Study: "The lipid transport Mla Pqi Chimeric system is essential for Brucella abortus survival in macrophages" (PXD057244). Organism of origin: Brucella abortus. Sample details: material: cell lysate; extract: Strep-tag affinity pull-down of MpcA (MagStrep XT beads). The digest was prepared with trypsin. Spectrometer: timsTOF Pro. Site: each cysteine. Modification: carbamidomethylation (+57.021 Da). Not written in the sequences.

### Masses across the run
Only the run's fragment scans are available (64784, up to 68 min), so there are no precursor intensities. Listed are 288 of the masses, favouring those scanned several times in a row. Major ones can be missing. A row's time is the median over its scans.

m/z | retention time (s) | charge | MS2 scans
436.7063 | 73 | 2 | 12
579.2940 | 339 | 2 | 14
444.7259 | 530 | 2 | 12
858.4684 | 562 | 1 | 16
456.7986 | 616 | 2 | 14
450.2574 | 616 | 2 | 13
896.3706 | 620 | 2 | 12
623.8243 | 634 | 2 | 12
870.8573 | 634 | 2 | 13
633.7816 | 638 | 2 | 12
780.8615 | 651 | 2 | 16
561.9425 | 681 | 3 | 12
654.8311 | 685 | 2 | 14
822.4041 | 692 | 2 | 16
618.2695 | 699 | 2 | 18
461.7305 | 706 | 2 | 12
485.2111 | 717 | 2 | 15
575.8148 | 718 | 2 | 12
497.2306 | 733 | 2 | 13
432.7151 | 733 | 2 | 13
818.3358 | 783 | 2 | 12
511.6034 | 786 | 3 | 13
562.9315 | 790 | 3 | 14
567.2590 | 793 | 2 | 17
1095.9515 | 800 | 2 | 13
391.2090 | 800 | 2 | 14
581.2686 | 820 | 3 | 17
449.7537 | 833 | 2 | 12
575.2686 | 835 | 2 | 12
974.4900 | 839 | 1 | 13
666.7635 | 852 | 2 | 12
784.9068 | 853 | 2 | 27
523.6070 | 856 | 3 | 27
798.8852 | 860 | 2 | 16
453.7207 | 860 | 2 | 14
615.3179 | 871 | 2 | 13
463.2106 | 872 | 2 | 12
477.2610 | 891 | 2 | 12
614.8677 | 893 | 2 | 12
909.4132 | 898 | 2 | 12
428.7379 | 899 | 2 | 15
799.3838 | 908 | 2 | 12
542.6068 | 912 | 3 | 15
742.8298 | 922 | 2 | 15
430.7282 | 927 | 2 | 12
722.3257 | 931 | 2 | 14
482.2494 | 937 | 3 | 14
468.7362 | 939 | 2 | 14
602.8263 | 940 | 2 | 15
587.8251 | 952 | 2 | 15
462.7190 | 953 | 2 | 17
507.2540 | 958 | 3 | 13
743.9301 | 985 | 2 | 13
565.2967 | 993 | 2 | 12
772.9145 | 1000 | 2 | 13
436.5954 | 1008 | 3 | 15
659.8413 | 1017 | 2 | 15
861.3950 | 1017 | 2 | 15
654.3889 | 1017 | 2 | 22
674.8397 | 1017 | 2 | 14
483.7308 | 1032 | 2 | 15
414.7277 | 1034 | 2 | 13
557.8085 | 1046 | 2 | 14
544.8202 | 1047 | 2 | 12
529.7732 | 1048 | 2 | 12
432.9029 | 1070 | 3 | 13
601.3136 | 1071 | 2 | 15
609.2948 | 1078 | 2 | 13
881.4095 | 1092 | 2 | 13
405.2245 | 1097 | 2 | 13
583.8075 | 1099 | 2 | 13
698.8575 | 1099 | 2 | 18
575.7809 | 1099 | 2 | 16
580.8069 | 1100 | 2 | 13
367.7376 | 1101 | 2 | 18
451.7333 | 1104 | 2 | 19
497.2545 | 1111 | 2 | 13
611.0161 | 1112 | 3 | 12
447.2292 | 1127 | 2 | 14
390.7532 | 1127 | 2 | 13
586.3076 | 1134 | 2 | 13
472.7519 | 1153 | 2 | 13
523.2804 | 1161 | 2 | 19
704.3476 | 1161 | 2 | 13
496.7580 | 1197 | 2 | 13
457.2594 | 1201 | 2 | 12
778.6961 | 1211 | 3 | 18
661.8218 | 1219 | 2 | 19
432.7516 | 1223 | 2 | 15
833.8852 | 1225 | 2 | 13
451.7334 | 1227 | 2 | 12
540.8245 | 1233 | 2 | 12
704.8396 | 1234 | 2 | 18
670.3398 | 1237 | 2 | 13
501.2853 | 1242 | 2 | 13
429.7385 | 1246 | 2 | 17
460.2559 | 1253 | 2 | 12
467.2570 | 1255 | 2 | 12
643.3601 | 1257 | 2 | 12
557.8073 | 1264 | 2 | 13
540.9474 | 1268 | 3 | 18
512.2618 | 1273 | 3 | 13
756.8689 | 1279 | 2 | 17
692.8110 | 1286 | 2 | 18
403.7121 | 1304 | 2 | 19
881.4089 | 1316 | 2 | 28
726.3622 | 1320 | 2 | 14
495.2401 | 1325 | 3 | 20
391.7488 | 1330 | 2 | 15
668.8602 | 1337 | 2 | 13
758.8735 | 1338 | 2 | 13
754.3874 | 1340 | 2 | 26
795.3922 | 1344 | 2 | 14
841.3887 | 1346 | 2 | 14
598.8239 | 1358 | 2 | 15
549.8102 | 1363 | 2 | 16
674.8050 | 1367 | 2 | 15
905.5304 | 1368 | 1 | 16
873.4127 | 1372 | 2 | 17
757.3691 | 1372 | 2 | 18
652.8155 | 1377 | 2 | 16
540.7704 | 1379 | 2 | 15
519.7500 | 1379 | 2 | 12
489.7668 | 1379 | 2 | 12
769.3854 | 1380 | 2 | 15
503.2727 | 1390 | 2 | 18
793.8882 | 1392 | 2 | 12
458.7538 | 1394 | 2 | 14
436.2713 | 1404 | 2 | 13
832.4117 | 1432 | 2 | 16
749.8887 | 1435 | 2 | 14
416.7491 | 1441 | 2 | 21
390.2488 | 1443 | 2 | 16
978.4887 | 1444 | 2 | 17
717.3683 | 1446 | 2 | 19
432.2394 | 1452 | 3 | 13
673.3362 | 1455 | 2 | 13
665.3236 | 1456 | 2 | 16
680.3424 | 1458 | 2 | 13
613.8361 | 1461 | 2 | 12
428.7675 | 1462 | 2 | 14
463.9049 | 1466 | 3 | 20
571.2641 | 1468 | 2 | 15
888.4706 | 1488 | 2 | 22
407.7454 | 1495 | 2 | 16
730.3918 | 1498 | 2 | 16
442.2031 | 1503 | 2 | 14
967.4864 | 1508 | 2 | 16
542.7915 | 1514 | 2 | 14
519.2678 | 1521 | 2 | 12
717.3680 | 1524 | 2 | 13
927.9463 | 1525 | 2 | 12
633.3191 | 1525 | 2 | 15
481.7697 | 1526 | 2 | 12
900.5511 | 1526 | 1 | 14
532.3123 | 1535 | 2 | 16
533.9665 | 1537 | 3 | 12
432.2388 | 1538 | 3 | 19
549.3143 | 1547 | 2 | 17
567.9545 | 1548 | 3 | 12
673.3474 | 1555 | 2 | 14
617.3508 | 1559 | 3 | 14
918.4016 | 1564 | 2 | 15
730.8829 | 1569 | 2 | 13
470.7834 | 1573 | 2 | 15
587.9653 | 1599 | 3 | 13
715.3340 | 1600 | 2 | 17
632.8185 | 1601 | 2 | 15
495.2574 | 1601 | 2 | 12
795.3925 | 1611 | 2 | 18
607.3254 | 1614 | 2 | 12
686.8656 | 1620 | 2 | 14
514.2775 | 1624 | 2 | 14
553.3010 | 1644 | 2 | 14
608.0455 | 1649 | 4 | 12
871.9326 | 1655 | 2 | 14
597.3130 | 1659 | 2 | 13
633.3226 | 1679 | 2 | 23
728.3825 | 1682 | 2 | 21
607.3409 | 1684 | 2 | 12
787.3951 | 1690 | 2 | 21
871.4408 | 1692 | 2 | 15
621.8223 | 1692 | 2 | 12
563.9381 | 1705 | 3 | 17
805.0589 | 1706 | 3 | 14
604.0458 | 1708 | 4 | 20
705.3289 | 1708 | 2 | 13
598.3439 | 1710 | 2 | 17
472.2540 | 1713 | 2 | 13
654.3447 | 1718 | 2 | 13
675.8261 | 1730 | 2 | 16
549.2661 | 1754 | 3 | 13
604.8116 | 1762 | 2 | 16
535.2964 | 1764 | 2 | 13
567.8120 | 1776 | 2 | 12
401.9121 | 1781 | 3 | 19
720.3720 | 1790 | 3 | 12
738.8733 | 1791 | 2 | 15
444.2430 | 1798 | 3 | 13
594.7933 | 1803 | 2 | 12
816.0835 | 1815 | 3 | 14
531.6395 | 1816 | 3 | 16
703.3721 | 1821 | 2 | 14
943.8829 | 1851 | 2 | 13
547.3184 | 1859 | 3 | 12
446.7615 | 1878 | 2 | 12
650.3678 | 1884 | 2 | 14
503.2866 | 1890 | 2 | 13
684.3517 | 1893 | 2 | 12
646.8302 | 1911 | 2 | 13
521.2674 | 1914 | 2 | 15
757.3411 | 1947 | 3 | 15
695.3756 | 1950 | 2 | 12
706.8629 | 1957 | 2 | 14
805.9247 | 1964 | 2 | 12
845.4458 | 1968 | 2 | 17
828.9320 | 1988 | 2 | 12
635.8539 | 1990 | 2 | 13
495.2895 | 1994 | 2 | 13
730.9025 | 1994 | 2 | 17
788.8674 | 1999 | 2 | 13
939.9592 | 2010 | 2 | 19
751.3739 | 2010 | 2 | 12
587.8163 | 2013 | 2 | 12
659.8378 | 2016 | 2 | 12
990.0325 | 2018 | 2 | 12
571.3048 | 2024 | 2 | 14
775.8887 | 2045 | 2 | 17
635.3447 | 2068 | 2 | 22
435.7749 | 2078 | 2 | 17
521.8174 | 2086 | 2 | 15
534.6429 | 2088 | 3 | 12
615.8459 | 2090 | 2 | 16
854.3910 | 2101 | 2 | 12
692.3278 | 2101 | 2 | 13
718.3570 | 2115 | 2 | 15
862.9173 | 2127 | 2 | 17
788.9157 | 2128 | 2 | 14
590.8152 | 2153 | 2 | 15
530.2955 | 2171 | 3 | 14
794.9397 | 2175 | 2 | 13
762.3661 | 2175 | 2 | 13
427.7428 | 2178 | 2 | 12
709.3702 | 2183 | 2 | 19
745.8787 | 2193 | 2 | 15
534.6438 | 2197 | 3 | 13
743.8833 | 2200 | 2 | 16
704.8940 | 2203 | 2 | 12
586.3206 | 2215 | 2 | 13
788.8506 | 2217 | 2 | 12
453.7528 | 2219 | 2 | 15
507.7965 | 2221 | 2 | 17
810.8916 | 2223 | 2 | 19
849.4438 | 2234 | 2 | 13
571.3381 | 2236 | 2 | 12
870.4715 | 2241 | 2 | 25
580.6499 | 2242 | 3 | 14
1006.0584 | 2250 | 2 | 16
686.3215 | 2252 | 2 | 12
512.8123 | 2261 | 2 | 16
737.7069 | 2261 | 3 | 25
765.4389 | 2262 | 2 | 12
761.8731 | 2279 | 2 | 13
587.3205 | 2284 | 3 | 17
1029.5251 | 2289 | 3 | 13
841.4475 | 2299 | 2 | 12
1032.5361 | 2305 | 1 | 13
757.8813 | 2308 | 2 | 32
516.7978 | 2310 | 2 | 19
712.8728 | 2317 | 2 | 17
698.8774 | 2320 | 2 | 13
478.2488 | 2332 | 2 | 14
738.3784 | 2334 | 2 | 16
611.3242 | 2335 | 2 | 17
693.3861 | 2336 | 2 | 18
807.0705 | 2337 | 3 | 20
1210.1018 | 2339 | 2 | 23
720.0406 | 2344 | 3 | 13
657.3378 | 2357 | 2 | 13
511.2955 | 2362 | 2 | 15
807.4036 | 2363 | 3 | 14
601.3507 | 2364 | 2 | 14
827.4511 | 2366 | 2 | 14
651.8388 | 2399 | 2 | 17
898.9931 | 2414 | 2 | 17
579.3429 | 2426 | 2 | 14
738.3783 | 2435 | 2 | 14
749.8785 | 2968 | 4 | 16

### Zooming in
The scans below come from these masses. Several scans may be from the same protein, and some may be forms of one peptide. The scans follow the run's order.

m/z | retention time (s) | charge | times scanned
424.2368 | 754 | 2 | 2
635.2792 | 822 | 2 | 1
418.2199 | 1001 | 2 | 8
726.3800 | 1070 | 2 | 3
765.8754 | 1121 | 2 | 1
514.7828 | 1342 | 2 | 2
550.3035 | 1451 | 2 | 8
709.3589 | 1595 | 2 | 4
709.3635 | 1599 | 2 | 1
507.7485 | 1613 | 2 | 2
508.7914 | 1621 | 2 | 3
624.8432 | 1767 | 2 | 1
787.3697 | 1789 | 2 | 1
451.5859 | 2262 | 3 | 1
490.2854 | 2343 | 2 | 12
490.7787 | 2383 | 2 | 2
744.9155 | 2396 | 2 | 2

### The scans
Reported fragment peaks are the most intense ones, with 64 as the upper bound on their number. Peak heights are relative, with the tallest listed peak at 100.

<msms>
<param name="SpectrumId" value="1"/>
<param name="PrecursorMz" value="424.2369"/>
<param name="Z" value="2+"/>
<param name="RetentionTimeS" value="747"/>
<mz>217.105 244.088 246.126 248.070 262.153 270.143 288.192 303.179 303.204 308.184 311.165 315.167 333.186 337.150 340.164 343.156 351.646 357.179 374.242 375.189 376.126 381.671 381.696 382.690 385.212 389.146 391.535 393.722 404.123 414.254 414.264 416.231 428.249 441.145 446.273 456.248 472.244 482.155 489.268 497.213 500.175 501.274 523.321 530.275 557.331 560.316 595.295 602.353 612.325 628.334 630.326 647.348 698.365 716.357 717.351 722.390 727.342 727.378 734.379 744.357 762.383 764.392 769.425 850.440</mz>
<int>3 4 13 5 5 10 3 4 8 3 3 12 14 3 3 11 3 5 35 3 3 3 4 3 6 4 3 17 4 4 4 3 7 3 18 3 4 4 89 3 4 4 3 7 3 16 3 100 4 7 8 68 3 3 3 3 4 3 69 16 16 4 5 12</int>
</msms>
Sequence: LSSNLASR
Certainty: 99%
From: EntE, 2,3-dihydroxybenzoate-AMP ligase (entE, Q57A67)
Fragment assignments:
- 262.15: y2 +SR
- 333.19: y3 +A
- 446.27: y4 +L
- 560.32: y5 +N
- 647.35: y6 +S
- 734.38: y7 +S
- 630.33: y6-17
- 717.35: y7-17
- 270.14: b3-18
- 315.17: int SNL
Probable second peptide in the scan: SCIDAGVK/2 at m/z 425.21, with b2 248.07, y3 303.20, y4 374.24, y5 489.27, y6 602.35, y7 762.38

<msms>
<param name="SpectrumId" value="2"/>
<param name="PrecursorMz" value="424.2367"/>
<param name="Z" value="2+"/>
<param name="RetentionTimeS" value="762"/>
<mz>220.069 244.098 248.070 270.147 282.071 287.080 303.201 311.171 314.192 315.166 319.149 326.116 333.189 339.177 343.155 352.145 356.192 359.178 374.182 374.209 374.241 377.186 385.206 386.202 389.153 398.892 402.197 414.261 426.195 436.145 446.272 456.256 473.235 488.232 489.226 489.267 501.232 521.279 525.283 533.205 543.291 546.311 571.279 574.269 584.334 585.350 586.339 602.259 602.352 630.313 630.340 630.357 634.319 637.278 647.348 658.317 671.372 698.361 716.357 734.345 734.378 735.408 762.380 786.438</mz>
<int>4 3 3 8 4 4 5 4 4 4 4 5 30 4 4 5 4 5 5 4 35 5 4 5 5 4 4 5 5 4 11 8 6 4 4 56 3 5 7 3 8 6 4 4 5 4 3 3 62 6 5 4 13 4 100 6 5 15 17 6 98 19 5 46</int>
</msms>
The same precursor as scan 1 and at about the same time. The peaks in common include that scan's y3, y4, y6 and y7.
Sequence: LSSNLASR
Certainty: 98%
From: EntE, 2,3-dihydroxybenzoate-AMP ligase (entE, Q57A67)
Fragment assignments:
- 333.19: y3 +ASR
- 446.27: y4 +L
- 647.35: y6 +SN
- 734.38: y7 +S
- 402.20: b4
- 543.29: y5-17
- 630.31: y6-17
- 359.18: y7-17(2+)
- 270.15: b3-18
- 315.17: int SNL
- 386.20: int SNLA
Probable second peptide in the scan: SCIDAGVK/2 at m/z 425.21, with b2 248.07, y3 303.20, y4 374.24, y5 489.27, y6 602.35, y7 762.38

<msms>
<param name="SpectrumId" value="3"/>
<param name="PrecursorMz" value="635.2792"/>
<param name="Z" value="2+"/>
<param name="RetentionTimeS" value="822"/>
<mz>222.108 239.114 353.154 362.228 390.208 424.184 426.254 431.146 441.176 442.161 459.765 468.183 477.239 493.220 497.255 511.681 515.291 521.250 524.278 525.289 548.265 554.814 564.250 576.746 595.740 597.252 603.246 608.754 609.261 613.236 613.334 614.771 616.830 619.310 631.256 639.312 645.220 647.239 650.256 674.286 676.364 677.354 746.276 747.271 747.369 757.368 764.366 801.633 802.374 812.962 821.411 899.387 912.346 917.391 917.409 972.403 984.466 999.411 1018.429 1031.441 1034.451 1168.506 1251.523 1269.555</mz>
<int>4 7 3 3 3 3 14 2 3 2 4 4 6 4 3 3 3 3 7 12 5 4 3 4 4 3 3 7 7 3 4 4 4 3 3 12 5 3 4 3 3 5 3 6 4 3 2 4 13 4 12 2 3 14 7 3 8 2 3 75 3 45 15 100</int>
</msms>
Sequence: THNDYDYSVR
Certainty: 99%
From: EntE, 2,3-dihydroxybenzoate-AMP ligase (entE, Q57A67)
Fragment assignments:
- 524.28: y4
- 639.31: y5 +D
- 802.37: y6 +Y
- 917.39: y7 +D
- 1031.44: y8 +N
- 1168.51: y9 +H
- 239.11: b2 +TH
- 353.15: b3 +N
- 468.18: b4 +D
- 631.26: b5 +Y
- 746.28: b6 +D
- 899.39: y7-18
- 613.24: b5-18
- 1269.56: parent
- 442.16: int YDY

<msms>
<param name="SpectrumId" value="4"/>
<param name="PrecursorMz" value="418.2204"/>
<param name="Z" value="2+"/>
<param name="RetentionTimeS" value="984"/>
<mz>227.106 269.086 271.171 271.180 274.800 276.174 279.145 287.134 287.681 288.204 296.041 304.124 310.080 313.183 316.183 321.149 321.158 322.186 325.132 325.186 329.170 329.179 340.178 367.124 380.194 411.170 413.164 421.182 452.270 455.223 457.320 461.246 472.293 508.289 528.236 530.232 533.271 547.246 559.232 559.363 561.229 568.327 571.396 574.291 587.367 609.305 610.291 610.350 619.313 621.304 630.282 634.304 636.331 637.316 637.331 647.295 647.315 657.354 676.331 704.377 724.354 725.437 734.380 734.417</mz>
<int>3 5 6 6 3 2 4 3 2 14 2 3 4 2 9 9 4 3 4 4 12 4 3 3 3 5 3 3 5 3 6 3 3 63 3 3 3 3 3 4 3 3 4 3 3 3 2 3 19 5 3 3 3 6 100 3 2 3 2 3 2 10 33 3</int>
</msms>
Sequence: TPEGYLR
Certainty: 95%
From: EntE, 2,3-dihydroxybenzoate-AMP ligase (entE, Q57A67)
Fragment assignments:
- 288.20: y2 +LR
- 508.29: y4 +GY
- 637.33: y5 +E
- 734.38: y6 +P
- 271.18: y2-17
- 619.31: y5-18
- 530.23: b5-18

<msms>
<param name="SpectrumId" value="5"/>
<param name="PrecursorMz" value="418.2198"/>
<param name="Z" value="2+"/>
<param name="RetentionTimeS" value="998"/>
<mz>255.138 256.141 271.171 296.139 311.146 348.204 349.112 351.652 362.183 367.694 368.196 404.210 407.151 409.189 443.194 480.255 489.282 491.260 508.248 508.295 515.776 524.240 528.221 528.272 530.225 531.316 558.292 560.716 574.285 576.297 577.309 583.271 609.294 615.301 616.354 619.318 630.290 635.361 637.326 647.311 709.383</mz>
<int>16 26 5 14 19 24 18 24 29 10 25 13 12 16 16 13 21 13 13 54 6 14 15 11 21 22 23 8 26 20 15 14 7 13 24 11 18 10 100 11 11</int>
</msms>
Sequence: TPEGYLR
Certainty: 90%
From: EntE, 2,3-dihydroxybenzoate-AMP ligase (entE, Q57A67)
Fragment assignments:
- 508.30: y4
- 637.33: y5 +E
- 367.69: y6(2+) +P
- 491.26: y4-17
- 619.32: y5-18
- 530.23: b5-18

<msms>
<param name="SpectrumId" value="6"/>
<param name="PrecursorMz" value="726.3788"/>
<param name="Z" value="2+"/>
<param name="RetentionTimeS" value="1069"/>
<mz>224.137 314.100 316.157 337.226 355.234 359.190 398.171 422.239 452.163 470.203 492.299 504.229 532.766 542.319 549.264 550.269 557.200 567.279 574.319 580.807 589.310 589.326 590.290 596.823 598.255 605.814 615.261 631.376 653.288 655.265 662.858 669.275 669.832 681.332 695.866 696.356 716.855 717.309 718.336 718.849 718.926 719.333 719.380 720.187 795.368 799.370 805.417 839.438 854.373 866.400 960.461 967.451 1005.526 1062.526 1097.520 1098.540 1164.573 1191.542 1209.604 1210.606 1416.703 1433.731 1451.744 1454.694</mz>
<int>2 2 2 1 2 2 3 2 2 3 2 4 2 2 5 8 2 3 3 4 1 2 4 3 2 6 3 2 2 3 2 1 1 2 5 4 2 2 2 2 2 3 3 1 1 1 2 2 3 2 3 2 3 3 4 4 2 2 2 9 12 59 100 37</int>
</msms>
Sequence: QIIHDTDSIGQPK
Certainty: 90%
From: Molybdopterin-synthase adenylyltransferase (moeB, Q57G07)
Fragment assignments:
- 960.46: y9
- 1097.52: y10 +H
- 549.26: y10(2+)
- 1210.61: y11 +I
- 605.81: y11(2+)
- 355.23: b3 +QII
- 492.30: b4 +H
- 224.14: b2-18
- 337.23: b3-18
- 589.31: b5-18
- 590.29: b5-17
- 1062.53: b10-18
- 1451.74: parent

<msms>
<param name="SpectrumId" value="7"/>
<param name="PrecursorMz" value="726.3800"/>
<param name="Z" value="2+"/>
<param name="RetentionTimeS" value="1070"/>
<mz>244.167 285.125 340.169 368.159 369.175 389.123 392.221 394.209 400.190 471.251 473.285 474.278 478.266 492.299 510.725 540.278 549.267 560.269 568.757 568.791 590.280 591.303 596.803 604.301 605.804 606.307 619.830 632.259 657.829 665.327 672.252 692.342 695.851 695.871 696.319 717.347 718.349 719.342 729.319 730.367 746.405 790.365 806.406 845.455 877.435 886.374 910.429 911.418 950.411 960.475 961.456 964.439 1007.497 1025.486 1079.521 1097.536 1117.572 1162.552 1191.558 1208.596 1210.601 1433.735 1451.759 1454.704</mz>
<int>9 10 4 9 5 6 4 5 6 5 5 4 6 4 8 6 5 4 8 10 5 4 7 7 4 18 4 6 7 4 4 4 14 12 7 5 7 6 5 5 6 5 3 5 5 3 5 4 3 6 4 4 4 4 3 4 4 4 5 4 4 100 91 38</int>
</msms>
The same precursor as scan 6 and at about the same time. Recurring here: scan 6's b4, y9, y10, y10(2+), y11 and y11(2+).
Sequence: QIIHDTDSIGQPK
Certainty: 90%
From: Molybdopterin-synthase adenylyltransferase (moeB, Q57G07)
Fragment assignments:
- 244.17: y2 +PK
- 960.48: y9
- 1097.54: y10 +H
- 549.27: y10(2+)
- 1210.60: y11 +I
- 605.80: y11(2+)
- 492.30: b4
- 910.43: b8
- 1208.60: b11 +IGQ
- 1079.52: y10-18
- 596.80: y11-18(2+)
- 474.28: b4-18
- 1191.56: b11-17
- 1451.76: parent

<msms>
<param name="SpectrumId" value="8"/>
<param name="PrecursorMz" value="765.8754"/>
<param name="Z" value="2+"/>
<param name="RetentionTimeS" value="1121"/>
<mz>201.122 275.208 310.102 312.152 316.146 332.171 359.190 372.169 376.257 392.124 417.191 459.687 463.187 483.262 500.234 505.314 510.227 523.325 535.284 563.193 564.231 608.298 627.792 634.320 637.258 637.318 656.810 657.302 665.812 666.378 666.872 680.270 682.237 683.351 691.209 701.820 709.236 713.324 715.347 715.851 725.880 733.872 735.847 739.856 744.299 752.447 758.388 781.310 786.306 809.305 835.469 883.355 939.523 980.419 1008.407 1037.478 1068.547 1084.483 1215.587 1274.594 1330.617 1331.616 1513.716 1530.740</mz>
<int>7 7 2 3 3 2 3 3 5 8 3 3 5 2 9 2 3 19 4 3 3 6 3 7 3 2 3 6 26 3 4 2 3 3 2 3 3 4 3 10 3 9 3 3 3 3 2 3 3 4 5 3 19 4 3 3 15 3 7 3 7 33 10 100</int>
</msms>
Sequence: TVDM[Oxidation]ESTEVFTKK
Certainty: 99%
From: Alpha-S2-casein (CSN1S2, P02663, Bos taurus), a common contaminant
Fragment assignments:
- 275.21: y2 +KK
- 376.26: y3 +T
- 523.33: y4 +F
- 939.52: y8
- 1068.55: y9 +E
- 1215.59: y10 +M[Oxidation]
- 608.30: y10(2+)
- 1330.62: y11 +D
- 665.81: y11(2+)
- 715.35: y12(2+) +V
- 201.12: b2 +TV
- 316.15: b3 +D
- 463.19: b4 +M[Oxidation]
- 1008.41: b9
- 505.31: y4-18
- 835.47: y7-17
- 656.81: y11-18(2+)
- 657.30: y11-17(2+)
- 683.35: y12-64(2+)
- 980.42: a9
- 733.87: parent-64(2+)
- 1530.74: parent

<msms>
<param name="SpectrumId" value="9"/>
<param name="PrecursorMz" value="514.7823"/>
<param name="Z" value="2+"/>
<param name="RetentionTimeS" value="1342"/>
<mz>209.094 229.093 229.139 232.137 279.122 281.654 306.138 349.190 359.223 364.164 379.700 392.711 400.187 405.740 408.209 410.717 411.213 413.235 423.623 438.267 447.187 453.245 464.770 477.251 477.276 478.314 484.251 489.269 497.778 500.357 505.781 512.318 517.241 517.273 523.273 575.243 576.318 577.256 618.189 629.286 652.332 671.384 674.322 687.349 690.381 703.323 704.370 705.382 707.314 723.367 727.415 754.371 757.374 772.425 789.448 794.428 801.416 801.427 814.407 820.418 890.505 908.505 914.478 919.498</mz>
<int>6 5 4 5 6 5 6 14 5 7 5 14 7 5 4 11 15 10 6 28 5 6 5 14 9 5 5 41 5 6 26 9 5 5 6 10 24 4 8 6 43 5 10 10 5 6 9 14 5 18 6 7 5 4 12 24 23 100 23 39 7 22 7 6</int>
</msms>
Sequence: QVPQVLGCK
Certainty: 99%
From: EntE, 2,3-dihydroxybenzoate-AMP ligase (entE, Q57A67)
Fragment assignments:
- 364.16: y3 +GCK
- 477.25: y4 +L
- 576.32: y5 +V
- 704.37: y6 +Q
- 801.43: y7 +P
- 453.25: b4
- 687.35: y6-17
- 705.38: b7-17
- 505.78: parent-18(2+)
- 438.27: int PQVL

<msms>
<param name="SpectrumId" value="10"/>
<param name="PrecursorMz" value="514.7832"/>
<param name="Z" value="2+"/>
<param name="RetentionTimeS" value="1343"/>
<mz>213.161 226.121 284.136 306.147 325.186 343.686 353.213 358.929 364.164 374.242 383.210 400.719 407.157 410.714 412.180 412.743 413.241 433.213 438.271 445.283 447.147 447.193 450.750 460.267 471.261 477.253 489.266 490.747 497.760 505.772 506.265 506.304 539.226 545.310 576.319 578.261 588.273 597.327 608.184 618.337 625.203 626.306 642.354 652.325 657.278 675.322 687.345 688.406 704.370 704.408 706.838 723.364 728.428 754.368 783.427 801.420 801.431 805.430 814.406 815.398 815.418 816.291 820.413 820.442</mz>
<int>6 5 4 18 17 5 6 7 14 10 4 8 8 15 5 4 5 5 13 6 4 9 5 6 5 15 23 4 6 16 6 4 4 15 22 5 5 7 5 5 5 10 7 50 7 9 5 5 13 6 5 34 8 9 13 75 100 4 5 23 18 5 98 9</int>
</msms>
The same precursor as scan 9 and at about the same time. Recurring here: that scan's y3, y4, y5, y6 and y7.
Sequence: QVPQVLGCK
Certainty: 99%
From: EntE, 2,3-dihydroxybenzoate-AMP ligase (entE, Q57A67)
Fragment assignments:
- 364.16: y3 +GCK
- 477.25: y4 +L
- 576.32: y5 +V
- 704.37: y6 +Q
- 801.43: y7 +P
- 450.75: y8(2+) +V
- 325.19: b3 +QVP
- 687.35: y6-17
- 704.41: b7-18
- 505.77: parent-18(2+)
- 506.27: parent-17(2+)
- 438.27: int PQVL

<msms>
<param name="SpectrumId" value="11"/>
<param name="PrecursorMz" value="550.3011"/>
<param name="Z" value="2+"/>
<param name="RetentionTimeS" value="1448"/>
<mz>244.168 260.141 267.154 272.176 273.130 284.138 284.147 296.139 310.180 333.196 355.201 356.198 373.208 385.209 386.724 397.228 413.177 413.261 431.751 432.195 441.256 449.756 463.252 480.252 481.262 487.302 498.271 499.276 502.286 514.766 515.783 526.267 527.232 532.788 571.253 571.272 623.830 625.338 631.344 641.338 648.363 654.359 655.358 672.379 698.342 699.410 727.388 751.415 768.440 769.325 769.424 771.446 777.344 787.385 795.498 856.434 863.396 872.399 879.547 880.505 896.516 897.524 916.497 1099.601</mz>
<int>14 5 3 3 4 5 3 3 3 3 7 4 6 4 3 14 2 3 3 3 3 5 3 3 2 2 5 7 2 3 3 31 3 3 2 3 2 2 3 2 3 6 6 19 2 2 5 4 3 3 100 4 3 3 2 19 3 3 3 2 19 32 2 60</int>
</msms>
Sequence: AMKPWIQ[Deamidated]PK
Certainty: 98%
From: Alpha-S2-casein (CSN1S2, P02663, Bos taurus), a common contaminant
Fragment assignments:
- 244.17: y2 +PK
- 373.21: y3 +Q[Deamidated]
- 672.38: y5 +WI
- 769.42: y6 +P
- 385.21: y6(2+)
- 897.52: y7 +K
- 727.39: b6
- 856.43: b7 +Q[Deamidated]
- 880.51: y7-17
- 355.20: b6-18(2+)
- 1099.60: parent
- 260.14: int MK
- 284.14: int PW
- 526.27: int PWIQ[Deamidated]

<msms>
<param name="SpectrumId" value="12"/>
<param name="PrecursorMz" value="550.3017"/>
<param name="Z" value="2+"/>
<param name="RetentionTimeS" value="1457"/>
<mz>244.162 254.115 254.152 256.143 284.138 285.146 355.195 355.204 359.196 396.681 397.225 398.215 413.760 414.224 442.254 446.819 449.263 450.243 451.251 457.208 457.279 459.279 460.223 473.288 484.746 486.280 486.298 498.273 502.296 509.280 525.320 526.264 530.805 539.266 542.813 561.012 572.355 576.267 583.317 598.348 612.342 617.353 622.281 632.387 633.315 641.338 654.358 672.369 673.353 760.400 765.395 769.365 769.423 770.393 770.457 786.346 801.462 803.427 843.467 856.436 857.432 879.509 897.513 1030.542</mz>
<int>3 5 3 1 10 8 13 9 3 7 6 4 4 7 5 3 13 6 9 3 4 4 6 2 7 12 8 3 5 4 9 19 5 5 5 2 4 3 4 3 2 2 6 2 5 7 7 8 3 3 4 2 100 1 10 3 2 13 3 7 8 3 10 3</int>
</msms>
Same precursor as scan 11 and at about the same time. Recurring here: scan 11's b7, y2, y5, y6 and y7.
Sequence: AMKPWIQ[Deamidated]PK
Certainty: 95%
From: Alpha-S2-casein (CSN1S2, P02663, Bos taurus), a common contaminant
Fragment assignments:
- 244.16: y2 +PK
- 672.37: y5 +WIQ[Deamidated]
- 769.42: y6 +P
- 897.51: y7 +K
- 449.26: y7(2+)
- 856.44: b7
- 355.20: b6-18(2+)
- 397.23: int PWI
- 525.32: int KPWI
- 526.26: int PWIQ[Deamidated]
- 857.43: b7 13C

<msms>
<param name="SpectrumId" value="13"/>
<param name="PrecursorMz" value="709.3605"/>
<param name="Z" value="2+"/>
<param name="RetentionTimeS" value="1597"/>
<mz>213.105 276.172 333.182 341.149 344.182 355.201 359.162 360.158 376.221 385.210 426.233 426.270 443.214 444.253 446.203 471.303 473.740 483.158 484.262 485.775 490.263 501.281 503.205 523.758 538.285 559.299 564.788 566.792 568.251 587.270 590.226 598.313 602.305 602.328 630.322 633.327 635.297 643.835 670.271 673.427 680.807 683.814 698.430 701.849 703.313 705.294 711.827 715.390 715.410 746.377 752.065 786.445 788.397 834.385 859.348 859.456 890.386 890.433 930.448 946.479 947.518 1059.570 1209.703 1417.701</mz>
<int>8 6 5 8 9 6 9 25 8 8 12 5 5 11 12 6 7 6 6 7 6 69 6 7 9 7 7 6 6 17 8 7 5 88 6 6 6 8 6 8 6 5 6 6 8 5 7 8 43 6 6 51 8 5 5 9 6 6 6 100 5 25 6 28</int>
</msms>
Sequence: ASAEICALTPQTR
Certainty: 99%
From: EntE, 2,3-dihydroxybenzoate-AMP ligase (entE, Q57A67)
Fragment assignments:
- 276.17: y2 +TR
- 501.28: y4 +PQ
- 602.33: y5 +T
- 715.41: y6 +L
- 786.45: y7 +A
- 946.48: y8 +C
- 473.74: y8(2+)
- 1059.57: y9 +I
- 630.32: y11(2+) +AE
- 359.16: b4
- 703.31: b7 +ICA
- 385.21: y7-17(2+)
- 341.15: b4-18

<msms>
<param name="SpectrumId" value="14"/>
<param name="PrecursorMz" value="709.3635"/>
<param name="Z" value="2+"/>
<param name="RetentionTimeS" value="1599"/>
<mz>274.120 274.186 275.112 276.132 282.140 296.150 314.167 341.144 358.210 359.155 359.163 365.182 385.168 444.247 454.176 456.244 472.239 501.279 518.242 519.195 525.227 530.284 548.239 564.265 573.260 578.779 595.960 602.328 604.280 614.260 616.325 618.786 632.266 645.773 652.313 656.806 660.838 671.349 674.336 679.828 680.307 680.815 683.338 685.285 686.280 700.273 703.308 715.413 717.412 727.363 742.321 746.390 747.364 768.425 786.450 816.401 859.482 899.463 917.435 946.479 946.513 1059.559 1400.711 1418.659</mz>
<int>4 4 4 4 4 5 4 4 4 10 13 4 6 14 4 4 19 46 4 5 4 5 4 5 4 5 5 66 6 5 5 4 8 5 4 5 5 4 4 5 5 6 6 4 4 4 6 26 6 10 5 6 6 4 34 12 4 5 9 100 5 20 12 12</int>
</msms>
Same precursor as scan 13 and at about the same time. Shared peaks include scan 13's b4, b7, y4, y5, y6, y7, y8 and y9.
Sequence: ASAEICALTPQTR
Certainty: 99%
From: EntE, 2,3-dihydroxybenzoate-AMP ligase (entE, Q57A67)
Fragment assignments:
- 501.28: y4
- 602.33: y5 +T
- 715.41: y6 +L
- 358.21: y6(2+)
- 786.45: y7 +A
- 946.48: y8 +C
- 1059.56: y9 +I
- 530.28: y9(2+)
- 359.16: b4
- 472.24: b5 +I
- 632.27: b6 +C
- 703.31: b7 +A
- 816.40: b8 +L
- 917.44: b9 +T
- 768.43: y7-18
- 341.14: b4-18
- 614.26: b6-18
- 685.29: b7-18
- 444.25: a5
- 604.28: a6
- 274.12: int IC

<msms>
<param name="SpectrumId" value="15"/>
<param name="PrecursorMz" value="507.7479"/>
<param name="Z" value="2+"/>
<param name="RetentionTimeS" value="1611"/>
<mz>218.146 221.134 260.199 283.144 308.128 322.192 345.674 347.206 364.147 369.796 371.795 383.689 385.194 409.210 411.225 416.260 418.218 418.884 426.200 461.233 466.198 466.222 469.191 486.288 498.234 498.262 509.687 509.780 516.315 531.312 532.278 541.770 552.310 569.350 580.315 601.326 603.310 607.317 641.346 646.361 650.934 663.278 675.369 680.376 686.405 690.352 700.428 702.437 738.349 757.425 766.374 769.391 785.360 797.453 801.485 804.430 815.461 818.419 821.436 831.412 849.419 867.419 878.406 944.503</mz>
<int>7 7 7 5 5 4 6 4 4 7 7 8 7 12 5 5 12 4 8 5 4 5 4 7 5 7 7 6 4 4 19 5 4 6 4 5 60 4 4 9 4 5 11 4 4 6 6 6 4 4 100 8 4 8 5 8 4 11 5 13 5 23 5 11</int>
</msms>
Sequence: FTYAELDR
Certainty: 99%
From: EntE, 2,3-dihydroxybenzoate-AMP ligase (entE, Q57A67)
Fragment assignments:
- 532.28: y4
- 603.31: y5 +A
- 766.37: y6 +Y
- 383.69: y6(2+)
- 867.42: y7 +T
- 849.42: y7-18
- 364.15: int YAE

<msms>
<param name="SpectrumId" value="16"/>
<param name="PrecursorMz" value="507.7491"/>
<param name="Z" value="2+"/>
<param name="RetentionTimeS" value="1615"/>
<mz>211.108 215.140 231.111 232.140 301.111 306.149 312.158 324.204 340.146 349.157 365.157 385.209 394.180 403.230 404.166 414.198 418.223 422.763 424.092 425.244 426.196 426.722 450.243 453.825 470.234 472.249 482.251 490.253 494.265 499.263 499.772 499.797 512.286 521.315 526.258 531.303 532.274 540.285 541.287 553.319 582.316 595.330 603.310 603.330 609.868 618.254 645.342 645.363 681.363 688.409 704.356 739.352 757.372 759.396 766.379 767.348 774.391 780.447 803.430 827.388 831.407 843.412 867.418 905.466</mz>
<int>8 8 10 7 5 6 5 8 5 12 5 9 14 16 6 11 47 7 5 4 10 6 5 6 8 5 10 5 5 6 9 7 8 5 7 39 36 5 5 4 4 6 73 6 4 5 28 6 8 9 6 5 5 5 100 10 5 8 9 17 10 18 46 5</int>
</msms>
Same precursor as scan 15 and at about the same time. The peaks in common include scan 15's y4, y5, y6 and y7.
Sequence: FTYAELDR
Certainty: 99%
From: EntE, 2,3-dihydroxybenzoate-AMP ligase (entE, Q57A67)
Fragment assignments:
- 403.23: y3 +LDR
- 532.27: y4 +E
- 603.31: y5 +A
- 766.38: y6 +Y
- 867.42: y7 +T
- 231.11: b2-18
- 394.18: b3-18

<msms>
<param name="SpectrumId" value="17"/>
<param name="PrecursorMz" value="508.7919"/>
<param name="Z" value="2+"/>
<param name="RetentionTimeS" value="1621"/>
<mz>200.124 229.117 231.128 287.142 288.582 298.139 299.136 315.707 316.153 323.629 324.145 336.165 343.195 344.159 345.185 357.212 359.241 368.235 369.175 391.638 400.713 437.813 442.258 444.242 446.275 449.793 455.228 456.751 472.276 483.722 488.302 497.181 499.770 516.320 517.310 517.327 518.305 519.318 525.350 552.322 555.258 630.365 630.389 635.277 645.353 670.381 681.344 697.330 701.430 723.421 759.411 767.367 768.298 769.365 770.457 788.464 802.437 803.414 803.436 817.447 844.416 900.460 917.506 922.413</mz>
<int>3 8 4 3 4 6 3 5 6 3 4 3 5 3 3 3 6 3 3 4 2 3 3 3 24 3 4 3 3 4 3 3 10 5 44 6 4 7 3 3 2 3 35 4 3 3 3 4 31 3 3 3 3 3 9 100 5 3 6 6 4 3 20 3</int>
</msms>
Sequence: VESALASIAR
Certainty: 99%
From: Molybdopterin-synthase adenylyltransferase (moeB, Q57G07)
Fragment assignments:
- 359.24: y3 +IAR
- 446.28: y4 +S
- 517.31: y5 +A
- 630.39: y6 +L
- 701.43: y7 +A
- 788.46: y8 +S
- 917.51: y9 +E
- 229.12: b2 +VE
- 316.15: b3 +S
- 770.46: y8-18
- 298.14: b3-18
- 369.18: b4-18

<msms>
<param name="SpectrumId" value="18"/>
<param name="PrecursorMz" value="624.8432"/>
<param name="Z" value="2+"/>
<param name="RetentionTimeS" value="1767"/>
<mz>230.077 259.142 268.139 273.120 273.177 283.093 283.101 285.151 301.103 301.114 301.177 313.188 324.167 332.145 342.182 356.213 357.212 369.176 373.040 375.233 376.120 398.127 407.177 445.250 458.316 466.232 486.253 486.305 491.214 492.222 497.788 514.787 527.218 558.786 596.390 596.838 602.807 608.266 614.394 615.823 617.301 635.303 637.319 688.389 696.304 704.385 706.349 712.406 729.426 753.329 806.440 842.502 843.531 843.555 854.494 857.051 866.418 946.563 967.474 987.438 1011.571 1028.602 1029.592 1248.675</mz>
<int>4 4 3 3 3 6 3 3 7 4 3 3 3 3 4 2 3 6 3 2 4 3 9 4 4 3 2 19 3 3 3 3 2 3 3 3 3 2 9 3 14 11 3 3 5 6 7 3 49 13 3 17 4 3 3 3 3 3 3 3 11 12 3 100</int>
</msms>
Sequence: GYWIDKPLTR
Certainty: 99%
From: EntE, 2,3-dihydroxybenzoate-AMP ligase (entE, Q57A67)
Fragment assignments:
- 486.31: y4
- 614.39: y5 +K
- 729.43: y6 +D
- 842.50: y7 +I
- 1028.60: y8 +W
- 407.18: b3 +GYW
- 259.14: y2-17
- 596.39: y5-18
- 712.41: y6-17
- 356.21: y6-18(2+)
- 1011.57: y8-17
- 615.82: parent-18(2+)
- 1248.68: parent
- 357.21: int IDK

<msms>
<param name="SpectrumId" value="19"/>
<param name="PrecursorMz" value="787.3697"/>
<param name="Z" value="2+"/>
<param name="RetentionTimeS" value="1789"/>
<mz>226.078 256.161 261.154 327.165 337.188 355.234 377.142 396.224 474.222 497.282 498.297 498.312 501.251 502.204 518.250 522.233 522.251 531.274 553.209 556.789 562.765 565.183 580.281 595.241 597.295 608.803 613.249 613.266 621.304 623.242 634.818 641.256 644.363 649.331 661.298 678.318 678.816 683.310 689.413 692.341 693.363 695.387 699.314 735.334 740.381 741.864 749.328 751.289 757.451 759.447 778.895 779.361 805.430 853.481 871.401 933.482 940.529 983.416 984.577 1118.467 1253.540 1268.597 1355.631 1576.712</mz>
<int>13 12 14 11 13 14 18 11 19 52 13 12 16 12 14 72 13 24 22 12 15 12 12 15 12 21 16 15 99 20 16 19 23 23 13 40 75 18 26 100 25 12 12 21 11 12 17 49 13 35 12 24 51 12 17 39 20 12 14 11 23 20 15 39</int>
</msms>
Sequence: unidentified

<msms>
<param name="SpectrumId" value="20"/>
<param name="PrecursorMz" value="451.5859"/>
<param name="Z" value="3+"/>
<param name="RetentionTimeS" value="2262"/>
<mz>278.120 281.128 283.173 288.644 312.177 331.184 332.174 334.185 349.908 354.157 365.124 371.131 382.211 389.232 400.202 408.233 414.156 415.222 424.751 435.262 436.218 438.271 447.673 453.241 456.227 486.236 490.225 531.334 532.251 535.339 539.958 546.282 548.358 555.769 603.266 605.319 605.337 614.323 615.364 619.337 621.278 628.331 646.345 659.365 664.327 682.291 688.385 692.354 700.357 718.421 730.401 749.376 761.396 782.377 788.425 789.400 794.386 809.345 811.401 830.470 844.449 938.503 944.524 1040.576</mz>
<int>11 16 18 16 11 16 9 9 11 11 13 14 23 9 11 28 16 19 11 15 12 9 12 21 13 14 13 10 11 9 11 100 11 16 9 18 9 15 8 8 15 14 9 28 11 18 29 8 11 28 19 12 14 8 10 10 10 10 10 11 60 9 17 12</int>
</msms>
Sequence: AGIAPVNALFSHR
Certainty: 99%
From: EntE, 2,3-dihydroxybenzoate-AMP ligase (entE, Q57A67)
Fragment assignments:
- 312.18: y2 +HR
- 546.28: y4 +FS
- 659.37: y5 +L
- 730.40: y6 +A
- 844.45: y7 +N
- 1040.58: y9 +PV
- 605.34: b7-18
- 382.21: int APVN

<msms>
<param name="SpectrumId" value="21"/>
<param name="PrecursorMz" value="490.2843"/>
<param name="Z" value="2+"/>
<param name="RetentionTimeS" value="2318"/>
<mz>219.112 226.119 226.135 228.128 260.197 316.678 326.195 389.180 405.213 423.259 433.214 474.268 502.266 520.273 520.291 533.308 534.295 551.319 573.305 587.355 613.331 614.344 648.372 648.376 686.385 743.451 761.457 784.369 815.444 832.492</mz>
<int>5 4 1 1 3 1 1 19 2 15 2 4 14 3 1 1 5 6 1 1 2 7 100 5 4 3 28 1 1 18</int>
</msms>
Sequence: FALPQYLK
Certainty: 99%
From: Alpha-S2-casein (CSN1S2, P02663, Bos taurus), a common contaminant
Fragment assignments:
- 260.20: y2 +LK
- 423.26: y3 +Y
- 551.32: y4 +Q
- 648.37: y5 +P
- 761.46: y6 +L
- 832.49: y7 +A
- 219.11: b2 +FA
- 533.31: y4-18
- 534.30: y4-17
- 815.44: b7-18
- 226.12: int PQ
- 389.18: int PQY
- 405.21: int QYL
- 502.27: int LPQY

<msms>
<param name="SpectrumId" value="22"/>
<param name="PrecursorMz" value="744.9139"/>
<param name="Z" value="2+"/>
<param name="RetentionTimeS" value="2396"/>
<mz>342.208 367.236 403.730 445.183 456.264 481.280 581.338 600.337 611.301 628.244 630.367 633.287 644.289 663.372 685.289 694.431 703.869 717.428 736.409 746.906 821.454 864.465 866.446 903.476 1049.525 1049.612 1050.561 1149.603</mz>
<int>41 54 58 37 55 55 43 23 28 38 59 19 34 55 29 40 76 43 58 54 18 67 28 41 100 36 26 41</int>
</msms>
Sequence: LVQVGGASFAEALAR
Certainty: 60%
From: EntE, 2,3-dihydroxybenzoate-AMP ligase (entE, Q57A67), if the peptide is right
Fragment assignments:
- 630.37: y6
- 864.47: y8 +SF
- 1049.53: y11 +GGA
- 342.21: y3-17
- 736.41: parent-17(2+)

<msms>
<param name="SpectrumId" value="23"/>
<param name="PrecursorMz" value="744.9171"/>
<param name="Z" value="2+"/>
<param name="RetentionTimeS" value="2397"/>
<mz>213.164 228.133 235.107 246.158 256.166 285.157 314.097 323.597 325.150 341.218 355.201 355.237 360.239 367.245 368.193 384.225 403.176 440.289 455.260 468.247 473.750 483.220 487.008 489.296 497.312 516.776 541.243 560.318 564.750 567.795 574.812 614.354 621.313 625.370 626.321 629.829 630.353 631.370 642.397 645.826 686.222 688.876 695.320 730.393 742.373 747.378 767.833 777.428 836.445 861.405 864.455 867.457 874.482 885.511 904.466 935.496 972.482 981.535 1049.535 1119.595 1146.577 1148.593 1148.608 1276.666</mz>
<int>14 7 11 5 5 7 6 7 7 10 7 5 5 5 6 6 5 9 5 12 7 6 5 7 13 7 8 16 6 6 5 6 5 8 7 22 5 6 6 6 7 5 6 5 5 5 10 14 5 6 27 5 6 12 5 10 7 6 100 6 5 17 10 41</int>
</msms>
Sequence: LVQVGGASFAEALAR
Certainty: 99%
From: EntE, 2,3-dihydroxybenzoate-AMP ligase (entE, Q57A67)
Fragment assignments:
- 246.16: y2 +AR
- 630.35: y6
- 777.43: y7 +F
- 864.46: y8 +S
- 935.50: y9 +A
- 468.25: y9(2+)
- 1049.54: y11 +GG
- 1148.61: y12 +V
- 574.81: y12(2+)
- 1276.67: y13 +Q
- 213.16: b2 +LV
- 341.22: b3 +Q
- 440.29: b4 +V
- 497.31: b5 +G
- 625.37: b7 +GA
- 629.83: y13-18(2+)
- 228.13: int VQ
- 235.11: int SF
- 256.17: int ALA
- 285.16: int QVG
- 384.23: int VQVG

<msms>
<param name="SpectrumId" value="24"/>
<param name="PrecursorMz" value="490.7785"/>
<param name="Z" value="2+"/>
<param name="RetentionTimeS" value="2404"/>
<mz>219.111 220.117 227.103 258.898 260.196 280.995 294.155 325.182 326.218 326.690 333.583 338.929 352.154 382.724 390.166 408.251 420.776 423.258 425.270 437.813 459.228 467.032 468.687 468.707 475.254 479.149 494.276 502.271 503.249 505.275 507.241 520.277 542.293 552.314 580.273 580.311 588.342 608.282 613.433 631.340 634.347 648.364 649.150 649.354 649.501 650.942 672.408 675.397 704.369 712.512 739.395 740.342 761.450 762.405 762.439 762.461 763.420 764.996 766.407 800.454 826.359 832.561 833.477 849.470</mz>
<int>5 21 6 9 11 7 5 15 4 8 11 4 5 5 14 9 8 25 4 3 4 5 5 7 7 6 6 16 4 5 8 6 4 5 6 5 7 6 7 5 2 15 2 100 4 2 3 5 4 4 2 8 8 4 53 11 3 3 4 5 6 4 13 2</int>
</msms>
Against scan 21, the neutral mass is about 0.99 Da heavier. Recurring here: that scan's b2, y2 and y3. Shifted by that mass: scan 21's y5 to 649.35, y6 to 762.44, y7 to 833.48.
Sequence: FALPQ[Deamidated]YLK
Certainty: 98%
From: Alpha-S2-casein (CSN1S2, P02663, Bos taurus), a common contaminant
Fragment assignments:
- 260.20: y2 +LK
- 423.26: y3 +Y
- 649.35: y5 +PQ[Deamidated]
- 325.18: y5(2+)
- 762.44: y6 +L
- 833.48: y7 +A
- 219.11: b2 +FA
- 390.17: int PQ[Deamidated]Y
- 503.25: int LPQ[Deamidated]Y

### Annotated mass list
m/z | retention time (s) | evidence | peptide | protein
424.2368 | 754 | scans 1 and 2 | LSSNLASR | entE
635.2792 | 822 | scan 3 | THNDYDYSVR | entE
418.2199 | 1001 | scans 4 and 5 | TPEGYLR | entE
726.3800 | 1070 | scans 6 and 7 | QIIHDTDSIGQPK | moeB
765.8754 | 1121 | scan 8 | TVDM[Oxidation]ESTEVFTKK | CSN1S2 of Bos taurus, a contaminant
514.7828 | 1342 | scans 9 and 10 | QVPQVLGCK | entE
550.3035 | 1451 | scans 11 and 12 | AMKPWIQ[Deamidated]PK | CSN1S2 of Bos taurus, a contaminant
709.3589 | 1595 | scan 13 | ASAEICALTPQTR | entE
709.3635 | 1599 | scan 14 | ASAEICALTPQTR | entE
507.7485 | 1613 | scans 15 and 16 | FTYAELDR | entE
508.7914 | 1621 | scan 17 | VESALASIAR | moeB
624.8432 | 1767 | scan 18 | GYWIDKPLTR | entE
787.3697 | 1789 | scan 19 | unknown | -
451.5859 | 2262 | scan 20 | AGIAPVNALFSHR | entE
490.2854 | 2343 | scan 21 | FALPQYLK | CSN1S2 of Bos taurus, a contaminant
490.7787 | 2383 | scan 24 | FALPQ[Deamidated]YLK | CSN1S2 of Bos taurus, a contaminant
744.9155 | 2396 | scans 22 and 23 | LVQVGGASFAEALAR | entE

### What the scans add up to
- Scans 1, 2, 3, 4, 5, 9, 10, 13, 14, 15, 16, 18, 20 and 23: 9 peptides of EntE, 2,3-dihydroxybenzoate-AMP ligase (entE, Q57A67). These scans cover residues 20-29, 51-66, 98-110, 207-229, 306-329 and 422-428 of its 539 residues. Scan 22 may belong here too.
- Scans 6, 7 and 17: 2 peptides of Molybdopterin-synthase adenylyltransferase (moeB, Q57G07). These scans cover residues 82-104 of its 260 residues.
- Scans 8, 11, 12, 21 and 24: 3 peptides of Alpha-S2-casein (CSN1S2, P02663, Bos taurus), a common contaminant. These scans cover residues 153-165, 189-196 and 204-212 of its 222 residues.